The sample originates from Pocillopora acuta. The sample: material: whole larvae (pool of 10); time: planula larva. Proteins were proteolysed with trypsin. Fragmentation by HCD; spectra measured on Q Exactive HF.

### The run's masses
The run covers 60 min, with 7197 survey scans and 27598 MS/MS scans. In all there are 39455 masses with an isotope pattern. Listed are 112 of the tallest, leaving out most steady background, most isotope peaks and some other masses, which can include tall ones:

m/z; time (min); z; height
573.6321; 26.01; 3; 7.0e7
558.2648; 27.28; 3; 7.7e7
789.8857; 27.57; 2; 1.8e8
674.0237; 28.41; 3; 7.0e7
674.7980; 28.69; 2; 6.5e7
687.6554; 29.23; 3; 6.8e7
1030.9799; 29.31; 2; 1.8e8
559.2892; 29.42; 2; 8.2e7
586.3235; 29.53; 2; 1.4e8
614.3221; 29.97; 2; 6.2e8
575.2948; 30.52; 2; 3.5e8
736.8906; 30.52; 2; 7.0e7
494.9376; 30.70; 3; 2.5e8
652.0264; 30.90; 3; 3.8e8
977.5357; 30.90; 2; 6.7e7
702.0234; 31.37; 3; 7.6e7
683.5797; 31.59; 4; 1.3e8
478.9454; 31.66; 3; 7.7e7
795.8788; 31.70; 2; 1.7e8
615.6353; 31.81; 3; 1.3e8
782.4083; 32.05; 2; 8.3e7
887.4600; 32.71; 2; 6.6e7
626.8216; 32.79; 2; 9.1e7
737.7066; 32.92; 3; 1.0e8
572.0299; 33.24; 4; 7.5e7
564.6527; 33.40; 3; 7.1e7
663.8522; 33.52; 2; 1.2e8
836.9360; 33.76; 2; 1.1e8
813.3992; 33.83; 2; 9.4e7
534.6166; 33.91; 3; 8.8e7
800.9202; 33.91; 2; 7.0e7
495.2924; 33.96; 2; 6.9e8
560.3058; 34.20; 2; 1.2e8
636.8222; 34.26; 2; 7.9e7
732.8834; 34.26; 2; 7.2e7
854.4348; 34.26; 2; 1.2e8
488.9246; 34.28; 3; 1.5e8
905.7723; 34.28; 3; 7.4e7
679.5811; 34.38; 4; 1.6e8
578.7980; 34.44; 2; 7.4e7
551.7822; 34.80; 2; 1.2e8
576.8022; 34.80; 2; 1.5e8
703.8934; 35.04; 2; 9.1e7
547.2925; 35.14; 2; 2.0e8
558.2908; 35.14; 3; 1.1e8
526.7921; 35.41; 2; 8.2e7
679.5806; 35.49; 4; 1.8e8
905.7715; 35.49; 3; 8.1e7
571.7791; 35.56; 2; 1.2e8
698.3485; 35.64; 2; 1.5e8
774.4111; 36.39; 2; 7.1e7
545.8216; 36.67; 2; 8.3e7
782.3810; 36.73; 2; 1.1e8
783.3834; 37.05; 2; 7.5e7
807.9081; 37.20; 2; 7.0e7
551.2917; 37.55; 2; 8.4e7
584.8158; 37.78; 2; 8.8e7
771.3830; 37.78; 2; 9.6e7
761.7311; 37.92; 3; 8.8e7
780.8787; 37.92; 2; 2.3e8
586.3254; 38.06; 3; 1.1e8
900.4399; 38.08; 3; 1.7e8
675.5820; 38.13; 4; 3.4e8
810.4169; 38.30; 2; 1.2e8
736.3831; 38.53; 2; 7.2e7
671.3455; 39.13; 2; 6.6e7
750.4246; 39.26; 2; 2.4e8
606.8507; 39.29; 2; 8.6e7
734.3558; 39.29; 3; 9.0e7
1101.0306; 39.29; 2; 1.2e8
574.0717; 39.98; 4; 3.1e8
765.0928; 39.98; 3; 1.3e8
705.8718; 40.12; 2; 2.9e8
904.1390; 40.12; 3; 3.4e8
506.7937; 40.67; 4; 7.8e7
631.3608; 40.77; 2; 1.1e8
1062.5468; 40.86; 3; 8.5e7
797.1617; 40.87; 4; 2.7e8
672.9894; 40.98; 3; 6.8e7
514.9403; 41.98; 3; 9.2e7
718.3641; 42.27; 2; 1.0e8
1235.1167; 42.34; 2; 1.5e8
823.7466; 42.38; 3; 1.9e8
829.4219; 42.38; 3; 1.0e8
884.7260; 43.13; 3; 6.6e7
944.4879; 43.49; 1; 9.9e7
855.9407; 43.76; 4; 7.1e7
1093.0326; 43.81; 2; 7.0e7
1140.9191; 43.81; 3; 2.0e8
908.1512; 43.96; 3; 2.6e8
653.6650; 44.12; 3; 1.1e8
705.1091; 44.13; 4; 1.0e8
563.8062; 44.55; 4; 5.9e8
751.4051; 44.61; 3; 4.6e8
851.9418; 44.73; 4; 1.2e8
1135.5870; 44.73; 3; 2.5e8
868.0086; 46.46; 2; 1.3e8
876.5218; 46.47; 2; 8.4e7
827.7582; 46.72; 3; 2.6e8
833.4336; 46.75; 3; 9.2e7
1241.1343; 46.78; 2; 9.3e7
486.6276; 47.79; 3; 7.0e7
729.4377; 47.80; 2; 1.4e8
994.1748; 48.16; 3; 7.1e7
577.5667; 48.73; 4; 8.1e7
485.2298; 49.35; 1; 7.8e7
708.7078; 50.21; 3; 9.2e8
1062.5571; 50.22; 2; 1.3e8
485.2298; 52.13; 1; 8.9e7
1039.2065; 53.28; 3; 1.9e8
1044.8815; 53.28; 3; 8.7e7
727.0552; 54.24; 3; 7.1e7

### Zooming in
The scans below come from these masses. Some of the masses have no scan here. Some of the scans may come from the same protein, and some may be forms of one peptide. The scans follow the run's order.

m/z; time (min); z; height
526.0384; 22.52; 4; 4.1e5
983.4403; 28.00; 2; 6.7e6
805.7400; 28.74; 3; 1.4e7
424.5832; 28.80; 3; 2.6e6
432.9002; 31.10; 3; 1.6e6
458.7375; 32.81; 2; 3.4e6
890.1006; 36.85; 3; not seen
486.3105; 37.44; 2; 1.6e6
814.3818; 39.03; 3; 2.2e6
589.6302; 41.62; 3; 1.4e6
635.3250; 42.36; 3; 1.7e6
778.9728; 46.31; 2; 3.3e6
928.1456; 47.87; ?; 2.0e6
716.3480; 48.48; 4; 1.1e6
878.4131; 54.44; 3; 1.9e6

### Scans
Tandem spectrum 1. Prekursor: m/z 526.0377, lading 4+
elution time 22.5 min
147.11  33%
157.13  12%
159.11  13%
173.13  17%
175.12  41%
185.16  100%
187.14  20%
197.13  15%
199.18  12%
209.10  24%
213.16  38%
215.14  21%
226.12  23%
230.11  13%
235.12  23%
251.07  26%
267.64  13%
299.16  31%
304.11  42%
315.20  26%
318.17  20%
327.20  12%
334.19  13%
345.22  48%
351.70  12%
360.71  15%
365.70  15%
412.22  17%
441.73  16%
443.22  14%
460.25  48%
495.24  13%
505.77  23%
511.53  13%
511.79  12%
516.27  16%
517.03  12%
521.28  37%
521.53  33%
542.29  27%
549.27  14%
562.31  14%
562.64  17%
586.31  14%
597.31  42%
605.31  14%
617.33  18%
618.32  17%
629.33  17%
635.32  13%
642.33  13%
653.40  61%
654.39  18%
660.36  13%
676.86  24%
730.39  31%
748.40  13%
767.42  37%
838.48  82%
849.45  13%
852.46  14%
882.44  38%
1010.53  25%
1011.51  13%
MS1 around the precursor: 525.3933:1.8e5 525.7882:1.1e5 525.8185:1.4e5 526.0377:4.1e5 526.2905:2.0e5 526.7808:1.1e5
Assignments: 175.12 y1+; 345.22 y3+; 460.25 y4+; 597.31 y5+; 299.16 y5++; 767.42 y7+; 882.44 y8+; 441.73 y8++; 1010.53 y9+; 505.77 y9++; 562.31 y10++; 676.86 y12++; 852.46 y15++; 511.53 y18++++; 267.64 b5++; 635.32 b6+; 318.17 b6++; 748.40 b7+; 849.45 b8+; 443.22 y4-NH3+; 617.33 y11-H2O++; 516.27 b5-H2O+; 730.39 b7-H2O+; 365.70 b7-H2O++; 521.28 p-H2O++++; 521.53 p-NH3++++; 187.14 internal-TL-CO; 197.13 internal-TL-H2O; 215.14 internal-TL; 230.11 internal-TQ; 511.79 y18++++ 13C
Top candidate: GPNKHTLTQIKDAVHDGLR via the M+1 peak
Estimated probability: 99%
Runners-up: -
Protein: T-complex protein 1 subunit zeta (pdam_00016931, A0A3M6UKR2, Pocillopora damicornis)

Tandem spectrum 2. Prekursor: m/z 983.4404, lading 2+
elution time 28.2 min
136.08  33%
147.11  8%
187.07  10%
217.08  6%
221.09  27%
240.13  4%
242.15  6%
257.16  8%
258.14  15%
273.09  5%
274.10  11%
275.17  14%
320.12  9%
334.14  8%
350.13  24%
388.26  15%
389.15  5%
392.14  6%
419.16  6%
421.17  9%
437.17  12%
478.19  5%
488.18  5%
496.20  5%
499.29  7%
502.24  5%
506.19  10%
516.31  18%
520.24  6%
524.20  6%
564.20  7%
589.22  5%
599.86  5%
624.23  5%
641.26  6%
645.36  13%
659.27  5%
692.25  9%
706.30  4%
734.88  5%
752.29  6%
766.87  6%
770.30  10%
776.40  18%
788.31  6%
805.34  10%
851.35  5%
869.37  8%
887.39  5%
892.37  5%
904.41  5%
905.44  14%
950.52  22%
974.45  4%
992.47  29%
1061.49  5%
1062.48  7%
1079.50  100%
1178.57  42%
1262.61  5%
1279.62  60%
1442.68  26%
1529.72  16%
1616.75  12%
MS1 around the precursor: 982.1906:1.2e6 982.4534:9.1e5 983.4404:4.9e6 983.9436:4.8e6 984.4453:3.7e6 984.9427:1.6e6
Assignments: 147.11 y1+; 275.17 y2+; 388.26 y3+; 516.31 y4+; 645.36 y5+; 776.40 y6+; 905.44 y7+; 992.47 y8+; 1079.50 y9+; 1178.57 y10+; 1279.62 y11+; 1442.68 y12+; 1529.72 y13+; 1616.75 y14+; 221.09 b2+; 350.13 b3+; 437.17 b4+; 524.20 b5+; 788.31 b7+; 257.16 y2-H2O+; 258.14 y2-NH3+; 499.29 y4-NH3+; 1061.49 y9-H2O+; 1062.48 y9-NH3+; 419.16 b4-H2O+; 506.19 b5-H2O+; 770.30 b7-H2O+; 869.37 b8-H2O+; 496.20 a5+; 187.07 internal-GE; 217.08 internal-ES; 242.15 internal-QI; 274.10 internal-GES; 389.15 internal-MEQ; 502.24 internal-MEQI; 136.08 imm(Y)
Top candidate: YGESSYTVSSEMEQIQK
Estimated probability: 99%
Runners-up: -
Protein: Peptidase C1A papain C-terminal domain-containing protein (pdam_00014169, A0A3M6TN42, Pocillopora damicornis)

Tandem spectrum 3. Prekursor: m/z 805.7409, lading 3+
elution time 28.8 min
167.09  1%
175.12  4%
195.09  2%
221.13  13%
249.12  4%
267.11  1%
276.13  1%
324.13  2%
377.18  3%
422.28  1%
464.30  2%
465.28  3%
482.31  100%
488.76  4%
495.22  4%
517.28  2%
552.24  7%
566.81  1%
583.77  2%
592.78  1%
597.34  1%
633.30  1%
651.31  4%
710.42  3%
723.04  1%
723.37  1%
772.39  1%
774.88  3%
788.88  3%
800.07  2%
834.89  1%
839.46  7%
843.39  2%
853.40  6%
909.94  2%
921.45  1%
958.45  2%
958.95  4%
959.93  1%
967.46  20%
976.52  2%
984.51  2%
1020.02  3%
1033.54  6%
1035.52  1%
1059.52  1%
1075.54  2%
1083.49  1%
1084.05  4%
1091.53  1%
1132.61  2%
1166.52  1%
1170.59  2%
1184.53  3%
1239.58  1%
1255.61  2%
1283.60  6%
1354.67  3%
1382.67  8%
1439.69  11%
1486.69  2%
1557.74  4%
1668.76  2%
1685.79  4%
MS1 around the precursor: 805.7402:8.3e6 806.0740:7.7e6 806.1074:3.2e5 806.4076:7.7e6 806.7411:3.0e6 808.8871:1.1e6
Assignments: 175.12 y1+; 800.07 p-NH3+++
Top candidate: WESVEPM[Oxidation]NTERFRHGVAVVR
Estimated probability: 15%
Runners-up: FSVSATSQSTSLSIFPITIADDK (prob. 15%); other (prob. 70%)

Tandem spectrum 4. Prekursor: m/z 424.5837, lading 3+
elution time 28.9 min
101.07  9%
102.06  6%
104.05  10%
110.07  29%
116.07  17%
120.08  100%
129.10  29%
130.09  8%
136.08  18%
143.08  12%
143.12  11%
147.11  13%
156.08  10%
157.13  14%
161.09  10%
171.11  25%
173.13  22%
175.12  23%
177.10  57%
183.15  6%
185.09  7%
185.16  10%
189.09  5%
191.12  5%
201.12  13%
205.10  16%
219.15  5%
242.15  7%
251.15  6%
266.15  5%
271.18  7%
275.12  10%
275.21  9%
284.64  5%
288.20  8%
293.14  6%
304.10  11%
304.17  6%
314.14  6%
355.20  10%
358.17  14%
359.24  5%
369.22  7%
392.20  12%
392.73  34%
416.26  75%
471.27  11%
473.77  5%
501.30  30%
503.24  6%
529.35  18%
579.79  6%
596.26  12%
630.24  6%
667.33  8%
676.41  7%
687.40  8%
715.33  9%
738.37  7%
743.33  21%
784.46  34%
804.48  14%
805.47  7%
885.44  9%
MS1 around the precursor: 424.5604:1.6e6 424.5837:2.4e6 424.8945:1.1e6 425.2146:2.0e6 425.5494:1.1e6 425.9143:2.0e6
Assignments: 147.11 y1+; 275.21 y2+; 501.30 y4+; 251.15 y4++; 687.40 y6+; 784.46 y7+; 392.73 y7++; 205.10 b2+; 304.17 b3+; 129.10 y1-H2O+; 130.09 y1-NH3+; 242.15 y4-H2O++; 177.10 a2+; 355.20 internal-PEK; 102.06 imm(E); 120.08 imm(F)
Top candidate: GFVALPSVPEKK
Estimated probability: 99%
Runners-up: -
Protein: ShKT domain-containing protein (pdam_00003790, A0A3M6T4I6, Pocillopora damicornis)

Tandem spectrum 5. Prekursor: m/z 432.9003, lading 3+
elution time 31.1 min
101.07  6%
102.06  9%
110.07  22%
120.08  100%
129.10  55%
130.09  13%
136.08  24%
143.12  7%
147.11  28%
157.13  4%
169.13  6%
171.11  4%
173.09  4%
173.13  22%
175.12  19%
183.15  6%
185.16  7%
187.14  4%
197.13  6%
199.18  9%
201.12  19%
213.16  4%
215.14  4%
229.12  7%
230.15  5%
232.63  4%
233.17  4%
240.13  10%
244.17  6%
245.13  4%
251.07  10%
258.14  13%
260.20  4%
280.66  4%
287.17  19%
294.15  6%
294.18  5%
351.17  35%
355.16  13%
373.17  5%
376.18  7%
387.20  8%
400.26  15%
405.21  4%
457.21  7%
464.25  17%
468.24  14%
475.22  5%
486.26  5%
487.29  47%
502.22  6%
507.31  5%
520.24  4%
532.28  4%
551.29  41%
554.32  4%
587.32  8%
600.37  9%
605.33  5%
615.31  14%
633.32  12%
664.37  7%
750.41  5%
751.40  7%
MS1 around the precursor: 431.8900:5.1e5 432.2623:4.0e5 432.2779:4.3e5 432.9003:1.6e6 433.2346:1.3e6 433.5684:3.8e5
Assignments: 147.11 y1+; 294.15 y2+; 351.17 y3+; 464.25 y4+; 232.63 y4++; 551.29 y5+; 664.37 y6+; 258.14 b2+; 373.17 b3+; 486.26 b4+; 633.32 b5+; 129.10 y1-H2O+; 130.09 y1-NH3+; 287.17 y3-CH4SO+; 400.26 y4-CH4SO+; 487.29 y5-CH4SO+; 600.37 y6-CH4SO+; 240.13 b2-H2O+; 355.16 b3-H2O+; 468.24 b4-H2O+; 615.31 b5-H2O+; 102.06 a1+; 230.15 a2+; 143.12 internal-LG-CO; 171.11 internal-LG; 173.13 internal-LS-CO; 201.12 internal-LS; 229.12 internal-DL; 376.18 internal-DLF; 120.08 imm(F)
Top candidate: EKDLFLSLGM[Oxidation]K
Estimated probability: 99%
Runners-up: -
Protein: acyl-CoA oxidase (pdam_00021145, A0A3M6T4C8, Pocillopora damicornis)

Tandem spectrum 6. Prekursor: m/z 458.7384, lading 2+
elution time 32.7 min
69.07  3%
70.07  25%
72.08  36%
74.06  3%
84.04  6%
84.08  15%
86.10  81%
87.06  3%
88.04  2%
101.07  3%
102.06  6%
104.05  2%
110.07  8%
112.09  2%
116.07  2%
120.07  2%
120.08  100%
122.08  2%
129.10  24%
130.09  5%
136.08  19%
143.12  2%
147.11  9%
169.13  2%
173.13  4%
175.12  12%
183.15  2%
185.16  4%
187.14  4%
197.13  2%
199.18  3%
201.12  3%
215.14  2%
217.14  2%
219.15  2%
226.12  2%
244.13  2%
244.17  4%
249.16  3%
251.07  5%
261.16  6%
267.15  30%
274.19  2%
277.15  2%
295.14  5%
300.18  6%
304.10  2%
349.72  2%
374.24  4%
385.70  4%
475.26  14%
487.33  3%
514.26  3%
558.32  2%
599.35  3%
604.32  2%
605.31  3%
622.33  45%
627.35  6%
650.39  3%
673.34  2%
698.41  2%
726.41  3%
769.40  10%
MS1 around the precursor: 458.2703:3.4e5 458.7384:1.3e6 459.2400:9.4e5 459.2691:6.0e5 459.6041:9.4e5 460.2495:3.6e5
Assignments: 175.12 y1+; 274.19 y2+; 475.26 y4+; 622.33 y5+; 769.40 y6+; 295.14 b2+; 604.32 y5-H2O+; 605.31 y5-NH3+; 267.15 a2+; 72.08 imm(V); 87.06 imm(N); 112.09 imm(R-NH3); 120.08 imm(F)
Top candidate: FFFSNVR
Estimated probability: 99%
Runners-up: -
Protein: acyl-CoA oxidase (pdam_00021145, A0A3M6T4C8, Pocillopora damicornis)
Likely interfering peptide: IDRELVYLLNK [z=3] - 147.11 y1+; 261.16 y2+; 374.24 y3+; 487.33 y4+; 514.26 b4+; 627.35 b5+; 650.39 y5+; 726.41 b6+

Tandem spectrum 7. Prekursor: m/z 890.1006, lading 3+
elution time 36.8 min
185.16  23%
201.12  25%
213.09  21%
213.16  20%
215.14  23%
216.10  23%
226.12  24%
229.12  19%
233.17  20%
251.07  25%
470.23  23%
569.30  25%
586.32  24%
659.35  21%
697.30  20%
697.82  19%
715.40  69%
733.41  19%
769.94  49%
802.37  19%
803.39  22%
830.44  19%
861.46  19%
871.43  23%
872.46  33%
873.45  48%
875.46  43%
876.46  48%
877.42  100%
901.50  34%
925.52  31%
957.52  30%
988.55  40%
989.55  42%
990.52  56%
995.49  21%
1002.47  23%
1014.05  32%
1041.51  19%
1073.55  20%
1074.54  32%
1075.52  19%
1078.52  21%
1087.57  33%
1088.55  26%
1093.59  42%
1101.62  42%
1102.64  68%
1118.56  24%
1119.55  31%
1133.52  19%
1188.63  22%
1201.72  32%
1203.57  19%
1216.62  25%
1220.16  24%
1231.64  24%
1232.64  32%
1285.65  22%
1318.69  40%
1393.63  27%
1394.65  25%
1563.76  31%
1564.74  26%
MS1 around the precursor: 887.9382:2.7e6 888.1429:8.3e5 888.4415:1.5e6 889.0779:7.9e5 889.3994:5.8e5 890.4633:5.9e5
Assignments: 715.40 y6+; 901.50 y8+; 1087.57 y9+; 1216.62 y10+; 1041.51 y17++; 586.32 b5+; 1203.57 b10+; 226.12 b2-NH3+; 569.30 b5-NH3+
Top candidate: KNTLEPDFEETFEWSVPEDKVK via the M+1 peak
Estimated probability: 90%
Runners-up: -
Protein: Uncharacterized protein (PMEA_00012855, A0AAU9WVK3, Pocillopora meandrina)

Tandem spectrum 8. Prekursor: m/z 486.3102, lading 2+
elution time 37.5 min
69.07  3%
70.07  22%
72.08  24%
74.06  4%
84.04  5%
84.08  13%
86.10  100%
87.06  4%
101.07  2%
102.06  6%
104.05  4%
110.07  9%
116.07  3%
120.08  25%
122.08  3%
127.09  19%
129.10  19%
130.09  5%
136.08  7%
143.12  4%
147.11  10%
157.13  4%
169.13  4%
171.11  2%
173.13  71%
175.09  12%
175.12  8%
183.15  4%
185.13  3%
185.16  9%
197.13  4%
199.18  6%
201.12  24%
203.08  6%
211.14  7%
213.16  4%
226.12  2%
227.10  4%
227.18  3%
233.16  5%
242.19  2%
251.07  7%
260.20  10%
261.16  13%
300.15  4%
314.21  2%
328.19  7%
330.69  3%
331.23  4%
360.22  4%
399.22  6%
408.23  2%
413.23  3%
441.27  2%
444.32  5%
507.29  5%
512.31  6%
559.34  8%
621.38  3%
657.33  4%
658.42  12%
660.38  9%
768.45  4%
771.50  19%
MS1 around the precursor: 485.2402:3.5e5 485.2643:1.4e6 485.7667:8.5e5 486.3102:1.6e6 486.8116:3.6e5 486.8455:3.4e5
Assignments: 147.11 y1+; 260.20 y2+; 331.23 y3+; 444.32 y4+; 559.34 y5+; 658.42 y6+; 771.50 y7+; 201.12 b2+; 314.21 b3+; 129.10 y1-H2O+; 130.09 y1-NH3+; 242.19 y2-H2O+; 173.13 a2+; 157.13 internal-LA-CO; 185.13 internal-LA; 185.16 internal-IV-CO; 199.18 internal-LI-CO; 213.16 internal-IV; 227.18 internal-LI; 300.15 internal-DLA; 328.19 internal-IVD; 399.22 internal-VDLA; 441.27 internal-LIVD; 72.08 imm(V); 84.08 imm(K-NH3); 86.10 imm(L/I)
Top candidate: SLIVDLALK
Estimated probability: 50%
Runners-up: SIIVDLALK (prob. 50%)
Protein: Ig-like domain-containing protein (PMEA_00030709, A0AAU9XXI2, Pocillopora meandrina)

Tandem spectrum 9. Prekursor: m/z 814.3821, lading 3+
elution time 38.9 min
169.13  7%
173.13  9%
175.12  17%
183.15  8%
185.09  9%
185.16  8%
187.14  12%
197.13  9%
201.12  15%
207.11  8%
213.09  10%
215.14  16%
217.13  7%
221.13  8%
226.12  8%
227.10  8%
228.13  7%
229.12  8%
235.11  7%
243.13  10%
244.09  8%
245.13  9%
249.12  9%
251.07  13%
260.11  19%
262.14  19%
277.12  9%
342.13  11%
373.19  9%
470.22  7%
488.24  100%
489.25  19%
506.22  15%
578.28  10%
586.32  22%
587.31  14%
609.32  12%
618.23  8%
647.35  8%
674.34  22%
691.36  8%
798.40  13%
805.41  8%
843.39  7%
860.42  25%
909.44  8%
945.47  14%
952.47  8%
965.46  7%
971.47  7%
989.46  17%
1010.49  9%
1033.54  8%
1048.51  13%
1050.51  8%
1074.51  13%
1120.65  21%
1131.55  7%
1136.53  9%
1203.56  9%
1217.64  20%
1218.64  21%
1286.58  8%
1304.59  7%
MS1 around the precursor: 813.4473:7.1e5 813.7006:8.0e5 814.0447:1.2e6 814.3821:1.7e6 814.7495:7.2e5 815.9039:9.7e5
Assignments: 262.14 y2+; 488.24 y4+; 587.31 y5+; 674.34 y6+; 860.42 y7+; 989.46 y8+; 1136.53 y9+; 586.32 b5+; 798.40 b7+; 945.47 b8+; 1074.51 b9+; 1203.56 b10+; 1304.59 b11+; 470.22 y4-H2O+; 843.39 y7-NH3+; 226.12 b2-NH3+; 1286.58 b11-H2O+; 342.13 internal-EPD; 373.19 internal-WSV
Top candidate: KNTLEPDFEETFEWSVPEDK via the M+1 peak
Estimated probability: 99%
Runners-up: -
Protein: Uncharacterized protein (PMEA_00012855, A0AAU9WVK3, Pocillopora meandrina)

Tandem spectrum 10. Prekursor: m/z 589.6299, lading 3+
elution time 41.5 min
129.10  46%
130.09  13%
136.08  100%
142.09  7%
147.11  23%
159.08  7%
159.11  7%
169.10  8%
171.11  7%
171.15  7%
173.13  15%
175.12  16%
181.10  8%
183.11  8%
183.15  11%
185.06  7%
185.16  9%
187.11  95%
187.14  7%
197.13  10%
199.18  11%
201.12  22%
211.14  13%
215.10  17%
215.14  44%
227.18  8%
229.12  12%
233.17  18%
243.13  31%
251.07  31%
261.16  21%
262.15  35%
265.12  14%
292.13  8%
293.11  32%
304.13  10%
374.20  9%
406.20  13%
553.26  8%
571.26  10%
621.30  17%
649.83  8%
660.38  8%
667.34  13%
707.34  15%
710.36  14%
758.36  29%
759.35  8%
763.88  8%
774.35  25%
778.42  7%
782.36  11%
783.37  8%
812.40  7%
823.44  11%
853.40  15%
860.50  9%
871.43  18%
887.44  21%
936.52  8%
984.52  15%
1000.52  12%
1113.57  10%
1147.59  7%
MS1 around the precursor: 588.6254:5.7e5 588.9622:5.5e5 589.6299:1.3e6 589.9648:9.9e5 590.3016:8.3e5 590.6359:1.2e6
Assignments: 147.11 y1+; 774.35 y7+; 887.44 y8+; 1000.52 y9+; 1147.59 y10+; 215.10 b2+; 129.10 y1-H2O+; 130.09 y1-NH3+; 571.26 y5-H2O+; 710.36 y7-CH4SO+; 823.44 y8-CH4SO+; 936.52 y9-CH4SO+; 758.36 b13-H2O++; 187.11 a2+; 406.20 internal-YEL; 136.08 imm(Y)
Top candidate: DVYELFLINAAM[Oxidation]HSK
Estimated probability: 90%
Runners-up: -
Protein: Tetratricopeptide repeat protein 38 (PMEA_00019634, A0AAU9XA35, Pocillopora meandrina)

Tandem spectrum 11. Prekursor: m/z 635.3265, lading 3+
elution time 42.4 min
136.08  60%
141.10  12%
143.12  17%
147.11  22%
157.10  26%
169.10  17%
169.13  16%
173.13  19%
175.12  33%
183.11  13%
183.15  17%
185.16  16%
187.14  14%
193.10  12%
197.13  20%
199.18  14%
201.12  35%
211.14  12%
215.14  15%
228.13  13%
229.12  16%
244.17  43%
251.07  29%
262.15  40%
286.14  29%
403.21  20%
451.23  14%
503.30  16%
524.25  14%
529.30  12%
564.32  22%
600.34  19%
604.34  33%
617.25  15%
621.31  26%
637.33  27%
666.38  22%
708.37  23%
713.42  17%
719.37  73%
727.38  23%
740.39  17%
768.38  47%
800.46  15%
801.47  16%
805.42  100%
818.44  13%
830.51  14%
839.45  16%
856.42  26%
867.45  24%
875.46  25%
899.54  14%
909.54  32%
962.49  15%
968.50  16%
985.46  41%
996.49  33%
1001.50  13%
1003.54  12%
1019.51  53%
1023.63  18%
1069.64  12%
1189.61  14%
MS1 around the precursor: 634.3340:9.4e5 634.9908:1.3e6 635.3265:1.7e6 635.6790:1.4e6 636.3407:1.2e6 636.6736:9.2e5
Assignments: 175.12 y1+; 262.15 y2+; 524.25 y4+; 637.33 y5+; 708.37 y6+; 805.42 y7+; 403.21 y7++; 451.23 b4+; 564.32 b5+; 727.38 b6+; 856.42 b7+; 985.46 b8+; 136.08 imm(Y)
Top candidate: LHAELYEELPALFDSR via the M+1 peak
Estimated probability: 99%
Runners-up: -
Protein: Uncharacterized protein (PMEA_00012660, A0AAU9WUT3, Pocillopora meandrina)

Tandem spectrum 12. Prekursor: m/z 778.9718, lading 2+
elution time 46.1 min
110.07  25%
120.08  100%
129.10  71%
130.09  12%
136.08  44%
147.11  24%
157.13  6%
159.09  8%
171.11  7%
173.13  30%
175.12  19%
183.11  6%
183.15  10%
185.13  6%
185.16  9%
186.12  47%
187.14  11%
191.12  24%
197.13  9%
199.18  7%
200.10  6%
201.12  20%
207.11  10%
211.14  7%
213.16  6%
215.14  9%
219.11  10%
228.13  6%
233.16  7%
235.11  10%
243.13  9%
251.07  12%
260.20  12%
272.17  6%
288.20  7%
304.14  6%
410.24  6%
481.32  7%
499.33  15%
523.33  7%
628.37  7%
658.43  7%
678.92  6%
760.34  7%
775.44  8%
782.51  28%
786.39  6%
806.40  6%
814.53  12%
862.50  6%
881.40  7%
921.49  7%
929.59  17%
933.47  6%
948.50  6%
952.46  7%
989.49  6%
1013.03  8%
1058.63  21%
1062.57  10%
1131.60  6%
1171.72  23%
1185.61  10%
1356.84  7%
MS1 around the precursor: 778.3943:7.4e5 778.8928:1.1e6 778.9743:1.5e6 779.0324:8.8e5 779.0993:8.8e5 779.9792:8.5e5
Assignments: 147.11 y1+; 260.20 y2+; 782.51 y7+; 929.59 y8+; 1058.63 y9+; 1171.72 y10+; 1356.84 y12+; 678.92 y12++; 201.12 b2+; 499.33 b5+; 628.37 b6+; 775.44 b7+; 129.10 y1-H2O+; 130.09 y1-NH3+; 183.11 b2-H2O+; 481.32 b5-H2O+; 173.13 a2+; 410.24 internal-PLAQ; 523.33 internal-PLAQL; 120.08 imm(F)
Top candidate: SIGKLEFPLAQLLK
Estimated probability: 99%
Runners-up: -
Protein: Uncharacterized protein (PMEA_00012855, A0AAU9WVK3, Pocillopora meandrina)

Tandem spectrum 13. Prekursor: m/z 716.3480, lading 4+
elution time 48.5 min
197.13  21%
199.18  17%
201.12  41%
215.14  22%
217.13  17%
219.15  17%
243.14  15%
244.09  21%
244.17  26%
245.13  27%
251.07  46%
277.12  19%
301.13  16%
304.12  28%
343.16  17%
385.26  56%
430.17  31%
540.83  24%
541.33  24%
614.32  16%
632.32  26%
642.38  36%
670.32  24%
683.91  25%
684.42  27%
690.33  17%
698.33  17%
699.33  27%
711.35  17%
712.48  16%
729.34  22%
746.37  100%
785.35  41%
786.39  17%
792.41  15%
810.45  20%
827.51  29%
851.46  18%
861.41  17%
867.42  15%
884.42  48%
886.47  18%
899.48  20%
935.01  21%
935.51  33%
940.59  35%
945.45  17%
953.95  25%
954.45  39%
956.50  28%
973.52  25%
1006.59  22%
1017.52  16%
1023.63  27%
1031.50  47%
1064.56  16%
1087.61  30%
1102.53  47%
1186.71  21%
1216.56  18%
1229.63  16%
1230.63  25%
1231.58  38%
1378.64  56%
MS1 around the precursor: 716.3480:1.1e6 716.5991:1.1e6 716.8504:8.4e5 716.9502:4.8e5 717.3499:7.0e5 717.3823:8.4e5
Assignments: 670.32 y6+; 785.35 y7+; 884.42 y8+; 1031.50 y9+; 1102.53 y10+; 1231.58 y11+; 1378.64 y12+; 953.95 y16++; 632.32 b6+; 746.37 b7+; 956.50 b9+; 614.32 b6-H2O+; 729.34 b7-NH3+; 343.16 internal-NEV; 430.17 internal-WNE; 954.45 y16++ 13C
Top candidate: TKDSTVNPIWNEVFEAFVDNSHGQK
Estimated probability: 90%
Runners-up: -
Protein: Uncharacterized protein (PMEA_00012855, A0AAU9WVK3, Pocillopora meandrina)

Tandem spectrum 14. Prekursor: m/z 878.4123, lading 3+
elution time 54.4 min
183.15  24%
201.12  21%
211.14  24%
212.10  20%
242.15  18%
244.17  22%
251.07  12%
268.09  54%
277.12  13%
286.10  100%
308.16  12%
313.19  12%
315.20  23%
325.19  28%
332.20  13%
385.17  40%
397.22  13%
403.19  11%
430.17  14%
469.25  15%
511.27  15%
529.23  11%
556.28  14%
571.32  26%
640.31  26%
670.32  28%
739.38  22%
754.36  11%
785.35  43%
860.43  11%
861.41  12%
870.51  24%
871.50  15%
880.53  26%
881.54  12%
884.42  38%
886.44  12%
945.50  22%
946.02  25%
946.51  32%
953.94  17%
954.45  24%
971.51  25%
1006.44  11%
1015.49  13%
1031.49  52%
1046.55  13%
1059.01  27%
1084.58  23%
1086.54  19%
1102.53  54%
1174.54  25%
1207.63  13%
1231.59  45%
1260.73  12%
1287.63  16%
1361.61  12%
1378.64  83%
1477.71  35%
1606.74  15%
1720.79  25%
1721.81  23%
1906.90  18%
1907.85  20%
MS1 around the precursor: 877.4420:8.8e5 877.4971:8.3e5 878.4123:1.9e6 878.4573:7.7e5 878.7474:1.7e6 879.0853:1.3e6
Against scan 13, the neutral mass is about 229.15 Da lighter. The peaks in common include scan 13's y6+, y7+, y8+, y9+, y10+, y11+, y12+ and y16++.
Assignments: 332.20 y3+; 469.25 y4+; 556.28 y5+; 670.32 y6+; 785.35 y7+; 884.42 y8+; 1031.49 y9+; 1102.53 y10+; 1231.59 y11+; 1378.64 y12+; 1477.71 y13+; 1606.74 y14+; 1720.79 y15+; 1906.90 y16+; 953.94 y16++; 1059.01 y18++; 403.19 b4+; 1361.61 y12-NH3+; 286.10 b3-H2O+; 385.17 b4-H2O+; 183.15 internal-PI-CO; 201.12 internal-TV; 211.14 internal-PI; 212.10 internal-NP; 277.12 internal-FE; 325.19 internal-NPI; 397.22 internal-PIW; 430.17 internal-WNE; 511.27 internal-NPIW; 640.31 internal-PIWNE; 739.38 internal-PIWNEV; 954.45 y16++ 13C
Top candidate: DSTVNPIWNEVFEAFVDNSHGQK
Estimated probability: 99%
Runners-up: -
Protein: Uncharacterized protein (PMEA_00012855, A0AAU9WVK3, Pocillopora meandrina)

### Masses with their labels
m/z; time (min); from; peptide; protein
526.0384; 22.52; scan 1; GPNKHTLTQIKDAVHDGLR via the M+1 peak; T-complex protein 1 subunit zeta (A0A3M6UKR2)
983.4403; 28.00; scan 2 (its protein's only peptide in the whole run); YGESSYTVSSEMEQIQK; Peptidase C1A papain C-terminal domain-containing protein (A0A3M6TN42) (rests on one peptide)
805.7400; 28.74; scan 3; WESVEPM[Oxidation]NTERFRHGVAVVR (only a guess); -
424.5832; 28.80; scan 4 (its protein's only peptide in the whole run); GFVALPSVPEKK; ShKT domain-containing protein (A0A3M6T4I6) (rests on one peptide)
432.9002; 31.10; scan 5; EKDLFLSLGM[Oxidation]K; acyl-CoA oxidase (A0A3M6T4C8)
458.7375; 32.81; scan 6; FFFSNVR; acyl-CoA oxidase (A0A3M6T4C8)
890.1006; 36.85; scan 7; KNTLEPDFEETFEWSVPEDKVK via the M+1 peak; Uncharacterized protein (A0AAU9WVK3)
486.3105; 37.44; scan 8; SLIVDLALK (I or L uncertain); Ig-like domain-containing protein (A0AAU9XXI2)
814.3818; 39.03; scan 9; KNTLEPDFEETFEWSVPEDK via the M+1 peak; Uncharacterized protein (A0AAU9WVK3)
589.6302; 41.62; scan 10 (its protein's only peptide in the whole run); DVYELFLINAAM[Oxidation]HSK; Tetratricopeptide repeat protein 38 (A0AAU9XA35) (rests on one peptide)
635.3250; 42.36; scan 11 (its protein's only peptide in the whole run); LHAELYEELPALFDSR via the M+1 peak; Uncharacterized protein (A0AAU9WUT3) (rests on one peptide)
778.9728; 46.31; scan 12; SIGKLEFPLAQLLK; Uncharacterized protein (A0AAU9WVK3)
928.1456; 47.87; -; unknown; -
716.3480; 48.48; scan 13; TKDSTVNPIWNEVFEAFVDNSHGQK; Uncharacterized protein (A0AAU9WVK3)
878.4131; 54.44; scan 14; DSTVNPIWNEVFEAFVDNSHGQK; Uncharacterized protein (A0AAU9WVK3)

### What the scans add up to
- Scans 5 and 6: 2 peptides of acyl-CoA oxidase (pdam_00021145, A0A3M6T4C8, Pocillopora damicornis). These scans cover residues 373-379 and 611-621 of its 760 residues.
- Scans 7, 9, 12, 13 and 14: 5 peptides of Uncharacterized protein (PMEA_00012855, A0AAU9WVK3, Pocillopora meandrina). These scans cover residues 357-381, 536-549 and 690-711 of its 764 residues.